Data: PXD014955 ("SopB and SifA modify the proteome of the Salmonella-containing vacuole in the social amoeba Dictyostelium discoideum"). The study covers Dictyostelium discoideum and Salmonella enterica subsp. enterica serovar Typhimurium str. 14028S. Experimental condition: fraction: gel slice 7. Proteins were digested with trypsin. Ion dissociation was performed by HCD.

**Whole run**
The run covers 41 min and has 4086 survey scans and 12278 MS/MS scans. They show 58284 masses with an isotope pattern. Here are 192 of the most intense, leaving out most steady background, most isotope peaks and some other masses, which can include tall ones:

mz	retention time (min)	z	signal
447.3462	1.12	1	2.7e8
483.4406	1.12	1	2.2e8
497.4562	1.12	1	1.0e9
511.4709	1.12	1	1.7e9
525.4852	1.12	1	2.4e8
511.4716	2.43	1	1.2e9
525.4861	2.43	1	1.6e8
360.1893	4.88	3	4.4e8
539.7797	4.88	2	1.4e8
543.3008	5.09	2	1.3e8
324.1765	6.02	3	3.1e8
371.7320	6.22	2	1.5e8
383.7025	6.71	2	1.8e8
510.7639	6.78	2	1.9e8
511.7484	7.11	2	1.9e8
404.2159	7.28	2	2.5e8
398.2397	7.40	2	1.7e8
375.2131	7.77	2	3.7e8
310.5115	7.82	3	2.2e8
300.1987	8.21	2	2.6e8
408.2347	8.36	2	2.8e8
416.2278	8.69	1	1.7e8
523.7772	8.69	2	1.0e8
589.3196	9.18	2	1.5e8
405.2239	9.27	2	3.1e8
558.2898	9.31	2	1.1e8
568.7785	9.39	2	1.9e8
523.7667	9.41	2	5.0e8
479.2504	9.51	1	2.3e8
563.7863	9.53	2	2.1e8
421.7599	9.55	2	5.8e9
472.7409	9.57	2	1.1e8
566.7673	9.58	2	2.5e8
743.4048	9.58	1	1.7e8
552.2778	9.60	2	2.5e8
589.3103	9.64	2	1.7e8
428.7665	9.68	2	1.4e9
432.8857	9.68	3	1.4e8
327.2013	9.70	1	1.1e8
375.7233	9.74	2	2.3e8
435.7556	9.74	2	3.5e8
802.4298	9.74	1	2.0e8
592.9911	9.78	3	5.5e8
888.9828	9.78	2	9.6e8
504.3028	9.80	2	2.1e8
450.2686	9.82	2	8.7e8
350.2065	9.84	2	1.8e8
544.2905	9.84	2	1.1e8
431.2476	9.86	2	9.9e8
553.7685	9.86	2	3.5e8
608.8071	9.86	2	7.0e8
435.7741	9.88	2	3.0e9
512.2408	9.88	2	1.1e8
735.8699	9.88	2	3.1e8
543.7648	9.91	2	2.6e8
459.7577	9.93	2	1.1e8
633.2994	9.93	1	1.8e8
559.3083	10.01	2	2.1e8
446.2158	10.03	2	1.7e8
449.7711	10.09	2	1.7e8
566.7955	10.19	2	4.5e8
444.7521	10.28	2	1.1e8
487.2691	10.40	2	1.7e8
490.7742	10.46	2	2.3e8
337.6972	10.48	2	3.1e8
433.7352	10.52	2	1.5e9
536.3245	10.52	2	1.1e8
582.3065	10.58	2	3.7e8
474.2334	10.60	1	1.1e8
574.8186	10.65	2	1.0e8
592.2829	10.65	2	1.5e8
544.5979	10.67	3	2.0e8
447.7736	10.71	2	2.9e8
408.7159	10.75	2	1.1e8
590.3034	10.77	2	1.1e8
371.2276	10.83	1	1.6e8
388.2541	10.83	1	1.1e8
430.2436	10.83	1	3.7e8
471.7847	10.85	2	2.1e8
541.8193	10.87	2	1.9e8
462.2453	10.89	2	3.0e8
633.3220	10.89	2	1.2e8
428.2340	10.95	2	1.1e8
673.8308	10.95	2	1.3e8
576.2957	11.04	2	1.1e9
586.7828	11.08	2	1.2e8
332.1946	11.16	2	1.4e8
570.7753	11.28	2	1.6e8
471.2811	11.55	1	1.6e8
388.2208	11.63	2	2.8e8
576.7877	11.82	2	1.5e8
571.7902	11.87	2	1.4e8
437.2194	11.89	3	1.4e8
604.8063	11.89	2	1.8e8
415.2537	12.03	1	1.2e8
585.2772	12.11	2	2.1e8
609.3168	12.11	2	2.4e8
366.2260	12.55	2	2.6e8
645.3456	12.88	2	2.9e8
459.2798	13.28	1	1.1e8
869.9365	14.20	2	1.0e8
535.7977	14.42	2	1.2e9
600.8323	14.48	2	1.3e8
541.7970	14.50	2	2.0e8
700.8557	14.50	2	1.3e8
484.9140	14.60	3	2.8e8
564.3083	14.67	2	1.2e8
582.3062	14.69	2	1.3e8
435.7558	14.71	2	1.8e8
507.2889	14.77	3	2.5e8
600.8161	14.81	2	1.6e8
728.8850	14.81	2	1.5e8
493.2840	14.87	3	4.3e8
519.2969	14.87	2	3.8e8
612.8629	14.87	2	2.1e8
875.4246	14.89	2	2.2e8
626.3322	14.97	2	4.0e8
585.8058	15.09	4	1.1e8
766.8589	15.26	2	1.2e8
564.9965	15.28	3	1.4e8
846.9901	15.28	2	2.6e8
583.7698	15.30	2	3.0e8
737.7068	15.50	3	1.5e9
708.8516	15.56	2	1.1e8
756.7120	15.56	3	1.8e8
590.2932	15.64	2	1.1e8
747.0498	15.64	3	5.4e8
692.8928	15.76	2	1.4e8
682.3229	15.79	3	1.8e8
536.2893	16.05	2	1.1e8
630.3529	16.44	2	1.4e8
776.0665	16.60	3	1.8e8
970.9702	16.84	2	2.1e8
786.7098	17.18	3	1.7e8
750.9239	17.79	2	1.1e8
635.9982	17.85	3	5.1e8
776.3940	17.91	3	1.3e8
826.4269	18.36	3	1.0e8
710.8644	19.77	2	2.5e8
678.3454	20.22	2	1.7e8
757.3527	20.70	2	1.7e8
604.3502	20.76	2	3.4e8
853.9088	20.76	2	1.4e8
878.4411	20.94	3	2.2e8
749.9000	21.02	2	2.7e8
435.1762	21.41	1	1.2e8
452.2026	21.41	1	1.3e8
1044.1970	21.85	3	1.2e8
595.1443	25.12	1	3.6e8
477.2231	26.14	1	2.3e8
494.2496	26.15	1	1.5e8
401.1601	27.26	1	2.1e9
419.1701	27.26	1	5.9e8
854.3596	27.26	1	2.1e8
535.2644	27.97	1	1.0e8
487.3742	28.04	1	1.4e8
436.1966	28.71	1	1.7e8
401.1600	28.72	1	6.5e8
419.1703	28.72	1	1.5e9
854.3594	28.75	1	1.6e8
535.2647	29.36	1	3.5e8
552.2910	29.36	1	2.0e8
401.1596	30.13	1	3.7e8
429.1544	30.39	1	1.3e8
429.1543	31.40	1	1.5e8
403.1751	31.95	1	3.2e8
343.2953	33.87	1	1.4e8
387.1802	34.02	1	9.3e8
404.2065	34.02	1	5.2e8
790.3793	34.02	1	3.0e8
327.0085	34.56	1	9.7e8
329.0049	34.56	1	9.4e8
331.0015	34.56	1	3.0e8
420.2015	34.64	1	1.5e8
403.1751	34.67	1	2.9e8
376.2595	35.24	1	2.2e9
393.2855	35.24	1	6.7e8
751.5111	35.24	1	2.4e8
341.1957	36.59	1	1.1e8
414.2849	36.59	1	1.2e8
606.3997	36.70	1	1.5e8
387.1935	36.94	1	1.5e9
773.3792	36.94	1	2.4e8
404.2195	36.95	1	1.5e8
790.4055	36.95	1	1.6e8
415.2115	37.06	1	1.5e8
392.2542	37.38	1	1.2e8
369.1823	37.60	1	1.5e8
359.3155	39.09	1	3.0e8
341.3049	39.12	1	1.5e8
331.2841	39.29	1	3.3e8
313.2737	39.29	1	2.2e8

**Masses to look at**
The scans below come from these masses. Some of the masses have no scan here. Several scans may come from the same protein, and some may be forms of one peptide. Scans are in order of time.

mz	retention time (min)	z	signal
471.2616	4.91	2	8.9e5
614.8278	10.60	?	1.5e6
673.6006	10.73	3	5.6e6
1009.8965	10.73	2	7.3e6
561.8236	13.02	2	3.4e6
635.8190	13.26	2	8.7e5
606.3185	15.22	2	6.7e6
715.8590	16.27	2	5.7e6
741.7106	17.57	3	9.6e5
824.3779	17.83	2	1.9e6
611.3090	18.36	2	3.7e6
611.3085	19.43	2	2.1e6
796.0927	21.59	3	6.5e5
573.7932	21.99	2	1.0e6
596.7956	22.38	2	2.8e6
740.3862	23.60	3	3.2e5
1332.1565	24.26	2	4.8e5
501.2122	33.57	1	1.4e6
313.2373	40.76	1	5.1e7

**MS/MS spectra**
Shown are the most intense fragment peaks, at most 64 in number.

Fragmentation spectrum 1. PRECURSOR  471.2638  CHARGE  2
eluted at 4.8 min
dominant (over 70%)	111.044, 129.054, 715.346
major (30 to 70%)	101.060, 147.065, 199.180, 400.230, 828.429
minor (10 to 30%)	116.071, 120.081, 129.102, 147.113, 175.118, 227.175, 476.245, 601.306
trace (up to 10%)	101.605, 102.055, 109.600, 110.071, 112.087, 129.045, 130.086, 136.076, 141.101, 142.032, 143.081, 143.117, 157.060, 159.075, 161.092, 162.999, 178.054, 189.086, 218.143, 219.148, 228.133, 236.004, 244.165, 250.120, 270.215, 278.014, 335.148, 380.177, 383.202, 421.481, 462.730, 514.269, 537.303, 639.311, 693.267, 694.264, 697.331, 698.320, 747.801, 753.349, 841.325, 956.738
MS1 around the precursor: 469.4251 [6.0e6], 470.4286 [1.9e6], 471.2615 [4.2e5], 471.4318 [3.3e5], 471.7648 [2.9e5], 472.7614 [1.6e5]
Candidate: ILNSNPQR (prob. 95%)
Fragment annotation:
| m/z | ion |
|---|---|
| 715.35 | y6 |
| 199.18 | a2 |
| 400.23 | y3 |
| 828.43 | y7 |
| 601.31 | y5 |
| 227.18 | b2 |
| 175.12 | y1 |
| 698.32 | y6-17 |
| 514.27 | y4 |
| 383.20 | y3-17 |
| 112.09 | imm R-17 |
| 697.33 | y6-18 |

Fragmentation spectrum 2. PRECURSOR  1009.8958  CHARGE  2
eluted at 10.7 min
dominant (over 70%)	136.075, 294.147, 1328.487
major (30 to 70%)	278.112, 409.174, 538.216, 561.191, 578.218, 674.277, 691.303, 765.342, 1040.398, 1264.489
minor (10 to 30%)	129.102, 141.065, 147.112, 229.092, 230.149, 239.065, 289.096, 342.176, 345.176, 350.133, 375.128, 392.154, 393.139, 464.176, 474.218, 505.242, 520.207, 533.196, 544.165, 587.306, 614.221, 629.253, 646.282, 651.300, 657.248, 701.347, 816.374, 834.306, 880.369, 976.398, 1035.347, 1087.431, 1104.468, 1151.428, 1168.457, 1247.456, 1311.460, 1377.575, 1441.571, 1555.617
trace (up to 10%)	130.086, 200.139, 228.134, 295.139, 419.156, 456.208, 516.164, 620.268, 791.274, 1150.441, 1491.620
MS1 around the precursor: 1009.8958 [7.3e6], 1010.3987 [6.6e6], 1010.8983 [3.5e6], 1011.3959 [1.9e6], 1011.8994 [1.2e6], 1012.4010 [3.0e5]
Candidate: ADYNNLC(+57.02)QC(+57.02)DNLEDM(+15.99)K (prob. 99%)
Fragment annotation:
| m/z | ion |
|---|---|
| 136.08 | imm Y |
| 294.15 | y2 |
| 1328.49 | y10 |
| 409.17 | y3 |
| 538.22 | y4 |
| 561.19 | b5-17 |
| 1264.49 | y10-64 |
| 278.11 | internal-YN |
| 1040.40 | y8 |
| 691.30 | b6 |
| 765.34 | y6 |
| 674.28 | b6-17 |
| 578.22 | b5 |
| 1168.46 | y9 |
| 976.40 | y8-64 |
| 651.30 | y5 |
| 229.09 | internal-NN |
| 1151.43 | y9-17 |
| 474.22 | y4-64 |
| 880.37 | y7 |
| 392.15 | internal-YNN |
| 1441.57 | y11 |
| 345.18 | y3-64 |
| 147.11 | y1 |
| 350.13 | b3 |
| 129.10 | y1-18 |
| 1377.58 | y11-64 |
| 520.21 | y4-18 |
| 701.35 | y6-64 |
| 1311.46 | y10-17 |
| 342.18 | internal-NNL |
| 230.15 | y2-64 |
| 464.18 | b4 |
| 816.37 | y7-64 |
| 834.31 | b7-17 |
| 289.10 | internal-C(+57.02)Q |
| 393.14 | internal-DYN |
| 505.24 | internal-YNNL |
| 1555.62 | y12 |
| 130.09 | y1-17 |
| 228.13 | internal-NL |
| 1150.44 | y9-18 |
| 200.14 | internal-NL-28 |
| 1491.62 | y12-64 |

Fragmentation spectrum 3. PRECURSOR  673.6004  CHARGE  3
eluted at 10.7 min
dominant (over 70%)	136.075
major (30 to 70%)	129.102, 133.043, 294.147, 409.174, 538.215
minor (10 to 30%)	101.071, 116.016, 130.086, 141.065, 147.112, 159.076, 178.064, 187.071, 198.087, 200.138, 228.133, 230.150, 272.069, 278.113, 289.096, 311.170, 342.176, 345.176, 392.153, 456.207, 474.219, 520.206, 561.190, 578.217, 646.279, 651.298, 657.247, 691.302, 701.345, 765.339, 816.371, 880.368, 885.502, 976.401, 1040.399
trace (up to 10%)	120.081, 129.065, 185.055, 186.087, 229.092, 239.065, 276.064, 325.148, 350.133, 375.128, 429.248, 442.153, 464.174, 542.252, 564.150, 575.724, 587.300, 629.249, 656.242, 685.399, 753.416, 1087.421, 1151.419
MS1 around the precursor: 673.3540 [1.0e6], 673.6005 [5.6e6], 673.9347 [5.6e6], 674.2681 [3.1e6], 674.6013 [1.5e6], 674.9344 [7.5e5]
Same neutral mass as scan 2, in a different charge state and at about the same time. Shared peaks include scan 2's y1, y2, y3, y4, y5, y6, y7 and y8.
Candidate: ADYNNLC(+57.02)QC(+57.02)DNLEDM(+15.99)K (prob. 99%)
Fragment annotation:
| m/z | ion |
|---|---|
| 136.08 | imm Y |
| 133.04 | imm C(cam) |
| 294.15 | y2 |
| 538.22 | y4 |
| 409.17 | y3 |
| 129.10 | y1-18 |
| 278.11 | internal-YN |
| 651.30 | y5 |
| 289.10 | internal-C(+57.02)Q |
| 1040.40 | y8 |
| 147.11 | y1 |
| 880.37 | y7 |
| 691.30 | b6 |
| 578.22 | b5 |
| 187.07 | b2 |
| 561.19 | b5-17 |
| 200.14 | internal-NL-28 |
| 765.34 | y6 |
| 520.21 | y4-18 |
| 159.08 | a2 |
| 816.37 | y7-64 |
| 976.40 | y8-64 |
| 230.15 | y2-64 |
| 345.18 | y3-64 |
| 701.35 | y6-64 |
| 342.18 | internal-NNL |
| 228.13 | internal-NL |
| 101.07 | imm Q |
| 474.22 | y4-64 |
| 130.09 | y1-17 |
| 392.15 | internal-YNN |
| 229.09 | internal-NN |
| 564.15 | internal-C(+57.02)QC(+57.02)D |
| 276.06 | internal-C(+57.02)D |
| 350.13 | b3 |
| 587.30 | y5-64 |
| 575.72 | y9-18(2+) |
| 1151.42 | y9-17 |
| 464.17 | b4 |

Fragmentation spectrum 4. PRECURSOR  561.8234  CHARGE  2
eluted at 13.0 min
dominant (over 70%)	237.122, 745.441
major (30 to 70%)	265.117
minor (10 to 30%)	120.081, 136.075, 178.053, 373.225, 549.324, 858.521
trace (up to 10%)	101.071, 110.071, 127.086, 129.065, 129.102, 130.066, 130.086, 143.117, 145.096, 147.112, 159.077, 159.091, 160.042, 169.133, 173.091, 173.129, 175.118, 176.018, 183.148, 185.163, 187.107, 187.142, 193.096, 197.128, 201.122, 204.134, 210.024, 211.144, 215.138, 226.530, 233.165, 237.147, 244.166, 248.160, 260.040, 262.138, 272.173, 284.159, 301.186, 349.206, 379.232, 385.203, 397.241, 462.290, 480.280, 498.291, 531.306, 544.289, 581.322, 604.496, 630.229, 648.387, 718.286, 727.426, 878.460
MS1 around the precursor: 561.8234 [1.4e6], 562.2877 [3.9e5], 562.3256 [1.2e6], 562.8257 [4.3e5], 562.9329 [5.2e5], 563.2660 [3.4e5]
Candidate: TYIPVSLTTK (prob. 99%)
Fragment annotation:
| m/z | ion |
|---|---|
| 237.12 | a2 |
| 745.44 | y7 |
| 265.12 | b2 |
| 373.23 | y7(2+) |
| 136.08 | imm Y |
| 549.32 | y5 |
| 858.52 | y8 |
| 147.11 | y1 |
| 129.10 | y1-18 |
| 169.13 | internal-PV-28 |
| 349.21 | y3 |
| 248.16 | y2 |
| 197.13 | internal-PV |
| 201.12 | internal-SL |
| 397.24 | internal-IPVS |
| 498.29 | internal-PVSLT |
| 187.14 | internal-LT-28 |
| 648.39 | y6 |
| 727.43 | y7-18 |
| 284.16 | internal-PVS |
| 130.09 | y1-17 |
| 215.14 | internal-LT |
| 187.11 | internal-VS |
| 462.29 | y4 |
| 211.14 | internal-IP |
| 173.13 | internal-SL-28 |
| 183.15 | internal-IP-28 |
| 531.31 | y5-18 |

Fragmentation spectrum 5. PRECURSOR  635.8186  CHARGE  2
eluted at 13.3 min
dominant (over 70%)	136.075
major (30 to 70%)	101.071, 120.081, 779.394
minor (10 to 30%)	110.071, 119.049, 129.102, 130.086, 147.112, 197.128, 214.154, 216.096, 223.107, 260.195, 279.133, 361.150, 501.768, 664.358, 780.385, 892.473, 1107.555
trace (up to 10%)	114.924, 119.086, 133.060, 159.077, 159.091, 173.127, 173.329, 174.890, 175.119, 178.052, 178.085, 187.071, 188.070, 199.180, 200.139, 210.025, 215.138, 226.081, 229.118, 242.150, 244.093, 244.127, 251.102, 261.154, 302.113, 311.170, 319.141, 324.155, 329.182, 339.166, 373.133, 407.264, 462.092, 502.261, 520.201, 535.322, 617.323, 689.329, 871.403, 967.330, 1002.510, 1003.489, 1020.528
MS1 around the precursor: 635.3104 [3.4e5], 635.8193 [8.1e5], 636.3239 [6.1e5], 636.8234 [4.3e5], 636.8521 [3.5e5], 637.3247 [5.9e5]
Candidate: YSQIDEQFLK (prob. 99%)
Fragment annotation:
| m/z | ion |
|---|---|
| 136.08 | imm Y |
| 120.08 | imm F |
| 101.07 | imm Q |
| 779.39 | y6 |
| 892.47 | y7 |
| 147.11 | y1 |
| 223.11 | a2 |
| 129.10 | y1-18 |
| 501.77 | y8-18(2+) |
| 130.09 | y1-17 |
| 216.10 | internal-SQ |
| 664.36 | y5 |
| 361.15 | b3-18 |
| 1107.56 | y9 |
| 214.15 | internal-QI-28 |
| 260.20 | y2 |
| 407.26 | y3 |
| 502.26 | y8-17(2+) |
| 229.12 | internal-ID |
| 520.20 | internal-DEQF |
| 535.32 | y4 |
| 251.10 | b2 |
| 373.13 | internal-DEQ |
| 329.18 | internal-SQI |
| 1020.53 | y8 |
| 1002.51 | y8-18 |
| 311.17 | internal-SQI-18 |
| 242.15 | internal-QI |

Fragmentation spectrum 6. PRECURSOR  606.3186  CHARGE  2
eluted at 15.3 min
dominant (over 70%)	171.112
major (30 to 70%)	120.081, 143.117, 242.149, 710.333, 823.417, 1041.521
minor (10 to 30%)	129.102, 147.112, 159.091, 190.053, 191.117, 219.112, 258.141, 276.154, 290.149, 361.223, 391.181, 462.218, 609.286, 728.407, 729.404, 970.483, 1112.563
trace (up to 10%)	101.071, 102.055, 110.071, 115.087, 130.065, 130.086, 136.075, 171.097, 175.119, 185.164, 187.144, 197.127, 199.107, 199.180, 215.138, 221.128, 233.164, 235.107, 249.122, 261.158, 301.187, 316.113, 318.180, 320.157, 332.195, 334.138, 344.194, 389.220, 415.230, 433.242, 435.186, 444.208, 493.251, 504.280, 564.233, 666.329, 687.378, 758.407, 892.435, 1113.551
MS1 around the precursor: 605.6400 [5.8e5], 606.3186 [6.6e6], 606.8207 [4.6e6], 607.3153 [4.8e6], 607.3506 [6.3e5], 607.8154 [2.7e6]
Candidate: VAAFITFADEK (prob. 99%)
Fragment annotation:
| m/z | ion |
|---|---|
| 171.11 | b2 |
| 143.12 | a2 |
| 710.33 | y6 |
| 242.15 | b3 |
| 823.42 | y7 |
| 120.08 | imm F |
| 1041.52 | y9 |
| 970.48 | y8 |
| 609.29 | y5 |
| 462.22 | y4 |
| 191.12 | internal-AF-28 |
| 276.15 | y2 |
| 129.10 | y1-18 |
| 219.11 | internal-AF |
| 1112.56 | y10 |
| 391.18 | y3 |
| 361.22 | a4 |
| 290.15 | internal-AAF |
| 258.14 | y2-18 |
| 147.11 | y1 |
| 233.16 | internal-FI-28 |
| 197.13 | internal-IT-18 |
| 389.22 | b4 |
| 249.12 | internal-TF |
| 435.19 | internal-TFAD |
| 261.16 | internal-FI |
| 332.20 | internal-AFI |
| 130.09 | y1-17 |
| 334.14 | internal-FAD |
| 102.06 | imm E |
| 215.14 | internal-IT |
| 187.14 | internal-IT-28 |
| 433.24 | internal-AFIT |
| 316.11 | internal-ADE |
| 221.13 | internal-TF-28 |
| 320.16 | internal-TFA |
| 444.21 | y4-18 |

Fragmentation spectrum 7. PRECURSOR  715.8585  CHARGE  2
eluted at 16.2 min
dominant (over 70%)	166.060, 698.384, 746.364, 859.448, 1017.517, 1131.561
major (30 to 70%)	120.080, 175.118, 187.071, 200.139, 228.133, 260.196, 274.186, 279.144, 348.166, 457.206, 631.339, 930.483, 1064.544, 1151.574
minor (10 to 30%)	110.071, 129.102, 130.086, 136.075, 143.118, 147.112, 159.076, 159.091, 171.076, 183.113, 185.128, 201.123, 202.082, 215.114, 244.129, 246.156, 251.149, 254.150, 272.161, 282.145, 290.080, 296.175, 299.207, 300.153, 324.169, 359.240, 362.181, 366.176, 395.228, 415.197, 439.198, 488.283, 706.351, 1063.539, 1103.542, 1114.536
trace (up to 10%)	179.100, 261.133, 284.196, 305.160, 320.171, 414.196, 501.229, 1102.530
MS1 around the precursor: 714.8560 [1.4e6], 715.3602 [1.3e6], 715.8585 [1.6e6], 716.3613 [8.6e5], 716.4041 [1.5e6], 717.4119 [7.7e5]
Candidate: unassigned

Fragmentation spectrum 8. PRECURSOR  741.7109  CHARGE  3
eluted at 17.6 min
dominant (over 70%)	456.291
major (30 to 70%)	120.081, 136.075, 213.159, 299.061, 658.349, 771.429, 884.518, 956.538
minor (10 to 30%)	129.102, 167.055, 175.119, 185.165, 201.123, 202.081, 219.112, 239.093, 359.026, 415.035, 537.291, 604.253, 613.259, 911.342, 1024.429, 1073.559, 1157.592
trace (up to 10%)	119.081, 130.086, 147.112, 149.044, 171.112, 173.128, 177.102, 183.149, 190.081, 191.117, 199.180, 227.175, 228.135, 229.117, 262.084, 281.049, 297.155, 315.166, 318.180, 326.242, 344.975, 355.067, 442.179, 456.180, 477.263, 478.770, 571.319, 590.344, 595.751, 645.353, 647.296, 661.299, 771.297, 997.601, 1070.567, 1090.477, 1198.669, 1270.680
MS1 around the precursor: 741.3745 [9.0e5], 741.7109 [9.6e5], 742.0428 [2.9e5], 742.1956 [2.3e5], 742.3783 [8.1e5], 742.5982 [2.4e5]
Candidate: TC(+57.02)DKENYINSLLISDPIAR as its M+1 isotope (prob. 99%)
Fragment annotation:
| m/z | ion |
|---|---|
| 456.29 | y4 |
| 771.43 | y7 |
| 884.52 | y8 |
| 136.08 | imm Y |
| 658.35 | y6 |
| 604.25 | b10-18(2+) |
| 175.12 | y1 |
| 613.26 | b10(2+) |
| 1024.43 | b8 |
| 911.34 | b7 |
| 201.12 | internal-SL |
| 202.08 | internal-NS |
| 571.32 | y5 |
| 173.13 | internal-SL-28 |
| 315.17 | internal-INS |
| 997.60 | y9 |
| 199.18 | internal-LL-28 |
| 1198.67 | y11 |
| 456.18 | b7(2+) |
| 297.16 | internal-INS-18 |
| 227.18 | internal-LL |
| 262.08 | b2 |
| 228.14 | internal-IN |

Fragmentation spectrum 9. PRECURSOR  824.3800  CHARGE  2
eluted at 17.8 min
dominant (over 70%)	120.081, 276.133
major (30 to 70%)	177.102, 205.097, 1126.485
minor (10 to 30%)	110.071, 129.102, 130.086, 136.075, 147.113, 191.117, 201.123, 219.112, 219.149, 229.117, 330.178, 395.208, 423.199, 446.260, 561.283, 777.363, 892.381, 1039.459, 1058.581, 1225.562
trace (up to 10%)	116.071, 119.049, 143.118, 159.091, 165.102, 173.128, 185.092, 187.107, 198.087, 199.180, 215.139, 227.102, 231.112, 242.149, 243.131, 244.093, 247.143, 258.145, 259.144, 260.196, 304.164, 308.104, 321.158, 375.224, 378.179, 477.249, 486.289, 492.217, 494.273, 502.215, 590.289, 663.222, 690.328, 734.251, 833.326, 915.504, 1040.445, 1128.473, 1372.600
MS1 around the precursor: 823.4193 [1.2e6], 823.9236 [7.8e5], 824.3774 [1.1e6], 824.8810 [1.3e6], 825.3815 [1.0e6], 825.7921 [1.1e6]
Candidate: GFAFVSFDSEDAVEK (prob. 99%)
Fragment annotation:
| m/z | ion |
|---|---|
| 276.13 | b3 |
| 120.08 | imm F |
| 1126.49 | y10 |
| 205.10 | b2 |
| 177.10 | a2 |
| 1225.56 | y11 |
| 201.12 | internal-VE-28 |
| 129.10 | y1-18 |
| 219.15 | internal-FV-28 |
| 446.26 | y4 |
| 892.38 | y8 |
| 147.11 | y1 |
| 1039.46 | y9 |
| 777.36 | y7 |
| 219.11 | internal-FA |
| 423.20 | b4 |
| 191.12 | internal-FA-28 |
| 395.21 | a4 |
| 130.09 | y1-17 |
| 561.28 | y5 |
| 229.12 | internal-VE |
| 258.15 | y2-18 |
| 375.22 | y3 |
| 1372.60 | b13 |
| 690.33 | y6 |
| 247.14 | internal-FV |
| 187.11 | internal-VS |

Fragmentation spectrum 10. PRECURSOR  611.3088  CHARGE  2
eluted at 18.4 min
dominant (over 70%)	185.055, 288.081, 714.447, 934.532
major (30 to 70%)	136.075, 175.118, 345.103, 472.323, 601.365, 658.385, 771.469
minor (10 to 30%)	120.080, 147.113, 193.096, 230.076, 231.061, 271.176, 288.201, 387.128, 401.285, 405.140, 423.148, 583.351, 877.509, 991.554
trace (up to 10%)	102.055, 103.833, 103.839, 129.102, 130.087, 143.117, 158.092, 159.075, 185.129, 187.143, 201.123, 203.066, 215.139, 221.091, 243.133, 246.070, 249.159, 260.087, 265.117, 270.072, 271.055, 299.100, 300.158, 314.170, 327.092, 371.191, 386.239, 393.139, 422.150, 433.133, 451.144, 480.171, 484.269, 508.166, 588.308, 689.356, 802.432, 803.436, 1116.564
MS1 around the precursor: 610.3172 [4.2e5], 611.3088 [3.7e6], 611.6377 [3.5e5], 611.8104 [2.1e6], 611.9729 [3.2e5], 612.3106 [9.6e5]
Candidate: DD(+57.02)GYLEAILR (prob. 40%); alternatively D(+57.02)DGYLEAILR (prob. 20%); alternatively (+57.02)-DDGYLEAILR (prob. 10%)
The peaks do not settle the modification site.
Fragment annotation for the leading candidate:
| m/z | ion |
|---|---|
| 288.08 | b2 |
| 934.53 | y8 |
| 714.45 | y6 |
| 472.32 | y4 |
| 345.10 | b3 |
| 136.08 | imm Y |
| 601.37 | y5 |
| 175.12 | y1 |
| 877.51 | y7 |
| 288.20 | y2 |
| 401.29 | y3 |
| 193.10 | internal-GY-28 |
| 271.18 | y2-17 |
| 230.08 | internal-D(+57.02)G |
| 583.35 | y5-18 |
| 480.17 | a4 |
| 215.14 | internal-LE-28 |
| 327.09 | b3-18 |
| 243.13 | internal-LE |
| 221.09 | internal-GY |
| 102.06 | imm E |
| 158.09 | y1-17 |
| 314.17 | internal-LEA |
| 260.09 | a2 |
| 270.07 | b2-18 |
| 508.17 | b4 |
| 393.14 | internal-D(+57.02)GY |
| 185.13 | internal-AI |

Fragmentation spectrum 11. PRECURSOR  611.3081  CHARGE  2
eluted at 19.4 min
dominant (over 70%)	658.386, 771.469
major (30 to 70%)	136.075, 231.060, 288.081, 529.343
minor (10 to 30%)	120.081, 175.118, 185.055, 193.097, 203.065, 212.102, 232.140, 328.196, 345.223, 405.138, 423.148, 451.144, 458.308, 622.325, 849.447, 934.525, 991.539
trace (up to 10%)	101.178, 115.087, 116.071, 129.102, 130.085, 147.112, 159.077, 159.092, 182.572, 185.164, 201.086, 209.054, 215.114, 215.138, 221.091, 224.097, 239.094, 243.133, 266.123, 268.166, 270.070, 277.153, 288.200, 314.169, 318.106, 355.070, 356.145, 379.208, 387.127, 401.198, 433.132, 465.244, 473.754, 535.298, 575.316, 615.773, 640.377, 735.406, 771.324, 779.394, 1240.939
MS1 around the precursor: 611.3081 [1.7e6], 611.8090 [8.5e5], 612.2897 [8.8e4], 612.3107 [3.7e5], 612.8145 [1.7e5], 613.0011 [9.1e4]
Candidate: not identified

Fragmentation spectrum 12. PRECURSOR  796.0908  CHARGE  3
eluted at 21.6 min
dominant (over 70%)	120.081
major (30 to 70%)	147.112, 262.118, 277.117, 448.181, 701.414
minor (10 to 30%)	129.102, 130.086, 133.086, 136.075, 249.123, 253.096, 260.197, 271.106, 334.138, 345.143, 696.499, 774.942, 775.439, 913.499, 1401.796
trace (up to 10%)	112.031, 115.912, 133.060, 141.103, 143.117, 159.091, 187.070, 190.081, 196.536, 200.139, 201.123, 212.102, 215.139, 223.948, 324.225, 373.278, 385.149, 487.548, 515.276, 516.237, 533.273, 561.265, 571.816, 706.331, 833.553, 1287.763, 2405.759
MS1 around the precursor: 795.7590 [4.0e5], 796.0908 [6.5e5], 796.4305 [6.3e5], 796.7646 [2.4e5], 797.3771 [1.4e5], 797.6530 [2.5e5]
Candidate: ADFNIFEFPNTQQHPLLLIK as its M+1 isotope (prob. 99%)
Fragment annotation:
| m/z | ion |
|---|---|
| 120.08 | imm F |
| 701.41 | y12(2+) |
| 262.12 | internal-FN |
| 147.11 | y1 |
| 448.18 | b4 |
| 277.12 | internal-FE |
| 775.44 | y13(2+) M+1 |
| 129.10 | y1-18 |
| 774.94 | y13(2+) |
| 1401.80 | y12 |
| 249.12 | internal-FE-28 |
| 260.20 | y2 |
| 696.50 | y6 |
| 130.09 | y1-17 |
| 334.14 | b3 |
| 561.27 | b5 |
| 187.07 | b2 |
| 212.10 | internal-PN |
| 833.55 | y7 |
| 533.27 | a5 |
| 373.28 | y3 |
| 324.23 | internal-PLL |

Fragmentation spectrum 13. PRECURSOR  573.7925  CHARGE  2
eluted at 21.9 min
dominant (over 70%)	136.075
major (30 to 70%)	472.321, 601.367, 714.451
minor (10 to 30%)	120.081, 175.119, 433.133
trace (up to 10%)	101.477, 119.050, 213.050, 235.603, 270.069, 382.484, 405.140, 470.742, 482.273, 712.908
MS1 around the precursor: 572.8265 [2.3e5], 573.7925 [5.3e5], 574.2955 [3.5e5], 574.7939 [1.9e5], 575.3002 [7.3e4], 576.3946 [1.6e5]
Candidate: D(-18.01)DGYLEAILR (prob. 45%); alternatively DD(-18.01)GYLEAILR (prob. 45%)
The peaks do not settle the modification site.
Fragment annotation for the leading candidate:
| m/z | ion |
|---|---|
| 136.08 | imm Y |
| 601.37 | y5 |
| 714.45 | y6 |
| 472.32 | y4 |
| 175.12 | y1 |
| 433.13 | b4 |
| 270.07 | b3 |
| 405.14 | a4 |
| 213.05 | b2 |

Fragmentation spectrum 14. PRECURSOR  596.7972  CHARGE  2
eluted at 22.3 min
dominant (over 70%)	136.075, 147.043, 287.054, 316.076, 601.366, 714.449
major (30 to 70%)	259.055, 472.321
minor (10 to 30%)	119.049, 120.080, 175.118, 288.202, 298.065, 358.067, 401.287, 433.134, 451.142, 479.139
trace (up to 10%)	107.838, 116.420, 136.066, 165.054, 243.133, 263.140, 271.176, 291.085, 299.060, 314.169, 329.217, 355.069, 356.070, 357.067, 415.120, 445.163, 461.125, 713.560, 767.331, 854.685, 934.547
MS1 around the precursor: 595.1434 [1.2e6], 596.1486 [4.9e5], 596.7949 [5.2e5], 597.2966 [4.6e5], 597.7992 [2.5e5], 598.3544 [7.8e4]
Candidate: (+27.99)-DDGYLEAILR (prob. 80%)
Fragment annotation:
| m/z | ion |
|---|---|
| 714.45 | y6 |
| 136.08 | imm Y |
| 316.08 | b3 |
| 601.37 | y5 |
| 472.32 | y4 |
| 259.06 | b2 |
| 479.14 | b4 |
| 175.12 | y1 |
| 451.14 | a4 |
| 298.07 | b3-18 |
| 288.20 | y2 |
| 401.29 | y3 |
| 314.17 | internal-LEA |
| 271.18 | y2-17 |
| 243.13 | internal-LE |
| 461.13 | b4-18 |

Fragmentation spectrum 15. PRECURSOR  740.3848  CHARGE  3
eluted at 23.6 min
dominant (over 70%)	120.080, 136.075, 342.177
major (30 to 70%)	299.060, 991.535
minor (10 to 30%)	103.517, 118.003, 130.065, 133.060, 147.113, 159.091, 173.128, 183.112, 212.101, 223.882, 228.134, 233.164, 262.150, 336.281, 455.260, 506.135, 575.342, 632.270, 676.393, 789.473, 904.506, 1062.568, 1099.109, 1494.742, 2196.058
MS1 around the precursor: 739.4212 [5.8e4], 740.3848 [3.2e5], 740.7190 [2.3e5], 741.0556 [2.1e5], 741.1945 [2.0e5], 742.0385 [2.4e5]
Candidate: LNNIPNYAWAASDLTSLISR (prob. 99%)
Fragment annotation:
| m/z | ion |
|---|---|
| 136.08 | imm Y |
| 342.18 | b3 |
| 991.54 | y9 |
| 159.09 | imm W |
| 676.39 | y6 |
| 789.47 | y7 |
| 455.26 | b4 |
| 1062.57 | y10 |
| 228.13 | b2 |
| 904.51 | y8 |
| 212.10 | internal-PN |
| 575.34 | y5 |
| 262.15 | y2 |

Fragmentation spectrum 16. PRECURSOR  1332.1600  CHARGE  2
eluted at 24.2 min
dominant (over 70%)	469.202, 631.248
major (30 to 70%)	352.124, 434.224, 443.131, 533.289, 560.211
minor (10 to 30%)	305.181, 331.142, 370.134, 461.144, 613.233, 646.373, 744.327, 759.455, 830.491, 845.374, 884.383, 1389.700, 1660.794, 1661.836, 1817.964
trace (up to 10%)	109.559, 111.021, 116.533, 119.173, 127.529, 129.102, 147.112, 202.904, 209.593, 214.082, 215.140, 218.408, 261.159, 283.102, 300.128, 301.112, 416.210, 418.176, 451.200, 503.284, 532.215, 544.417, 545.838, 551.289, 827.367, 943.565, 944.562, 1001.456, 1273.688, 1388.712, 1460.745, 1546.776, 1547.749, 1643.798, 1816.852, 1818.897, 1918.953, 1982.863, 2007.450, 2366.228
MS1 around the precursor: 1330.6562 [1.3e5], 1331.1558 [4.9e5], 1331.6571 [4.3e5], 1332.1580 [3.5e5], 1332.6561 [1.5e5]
Candidate: no reliable match

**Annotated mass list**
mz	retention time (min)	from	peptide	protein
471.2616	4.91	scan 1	ILNSNPQR	RNA-binding region RNP-1 domain-containing protein (Q75K16)
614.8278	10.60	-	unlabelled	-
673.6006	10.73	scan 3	ADYNNLC(+57.02)QC(+57.02)DNLEDM(+15.99)K	vatD-1
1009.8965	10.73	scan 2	ADYNNLC(+57.02)QC(+57.02)DNLEDM(+15.99)K	vatD-1
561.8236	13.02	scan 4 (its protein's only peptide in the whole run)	TYIPVSLTTK	DDB_G0291852 (rests on one peptide)
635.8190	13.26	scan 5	YSQIDEQFLK	dlpA
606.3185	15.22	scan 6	VAAFITFADEK	RNA-binding region RNP-1 domain-containing protein (Q75K16)
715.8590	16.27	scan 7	unlabelled	-
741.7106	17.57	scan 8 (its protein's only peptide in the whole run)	TC(+57.02)DKENYINSLLISDPIAR as its M+1 isotope	DDB_G0291852 (rests on one peptide)
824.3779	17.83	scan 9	GFAFVSFDSEDAVEK	RNA-binding region RNP-1 domain-containing protein (Q75K16)
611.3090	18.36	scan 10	DD(+57.02)GYLEAILR (only a guess)	vatD-1, if the peptide is right
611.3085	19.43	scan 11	unlabelled	-
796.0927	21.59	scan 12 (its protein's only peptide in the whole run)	ADFNIFEFPNTQQHPLLLIK as its M+1 isotope	DDB_G0291852 (rests on one peptide)
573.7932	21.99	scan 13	D(-18.01)DGYLEAILR (site uncertain)	vatD-1
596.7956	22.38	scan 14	(+27.99)-DDGYLEAILR (uncertain)	vatD-1, if the peptide is right
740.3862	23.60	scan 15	LNNIPNYAWAASDLTSLISR	dlpA
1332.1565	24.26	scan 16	unlabelled	-
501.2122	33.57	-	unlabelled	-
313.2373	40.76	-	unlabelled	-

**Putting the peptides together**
- Scans 1, 6 and 9: 3 peptides of RNA-binding region RNP-1 domain-containing protein (DDB_G0275459, Q75K16). These scans cover residues 107-125 and 203-217 of its 299 residues.
- Scans 2, 3 and 13: 2 peptides of V-type proton ATPase subunit d (vatD-1, P54641). These scans cover residues 18-27 and 37-52 of its 356 residues. Scans 10 and 14 may belong here too.
- Scans 4, 8 and 12: 3 peptides of NADH dehydrogenase (ubiquinone) complex I, assembly factor 6 homolog (DDB_G0291852, Q54E48). These scans cover residues 87-105, 251-260 and 327-346 of its 356 residues.
- Scans 5 and 15: 2 peptides of Dynamin-like protein A (dlpA, Q55F94). These scans cover residues 620-639 and 855-864 of its 880 residues.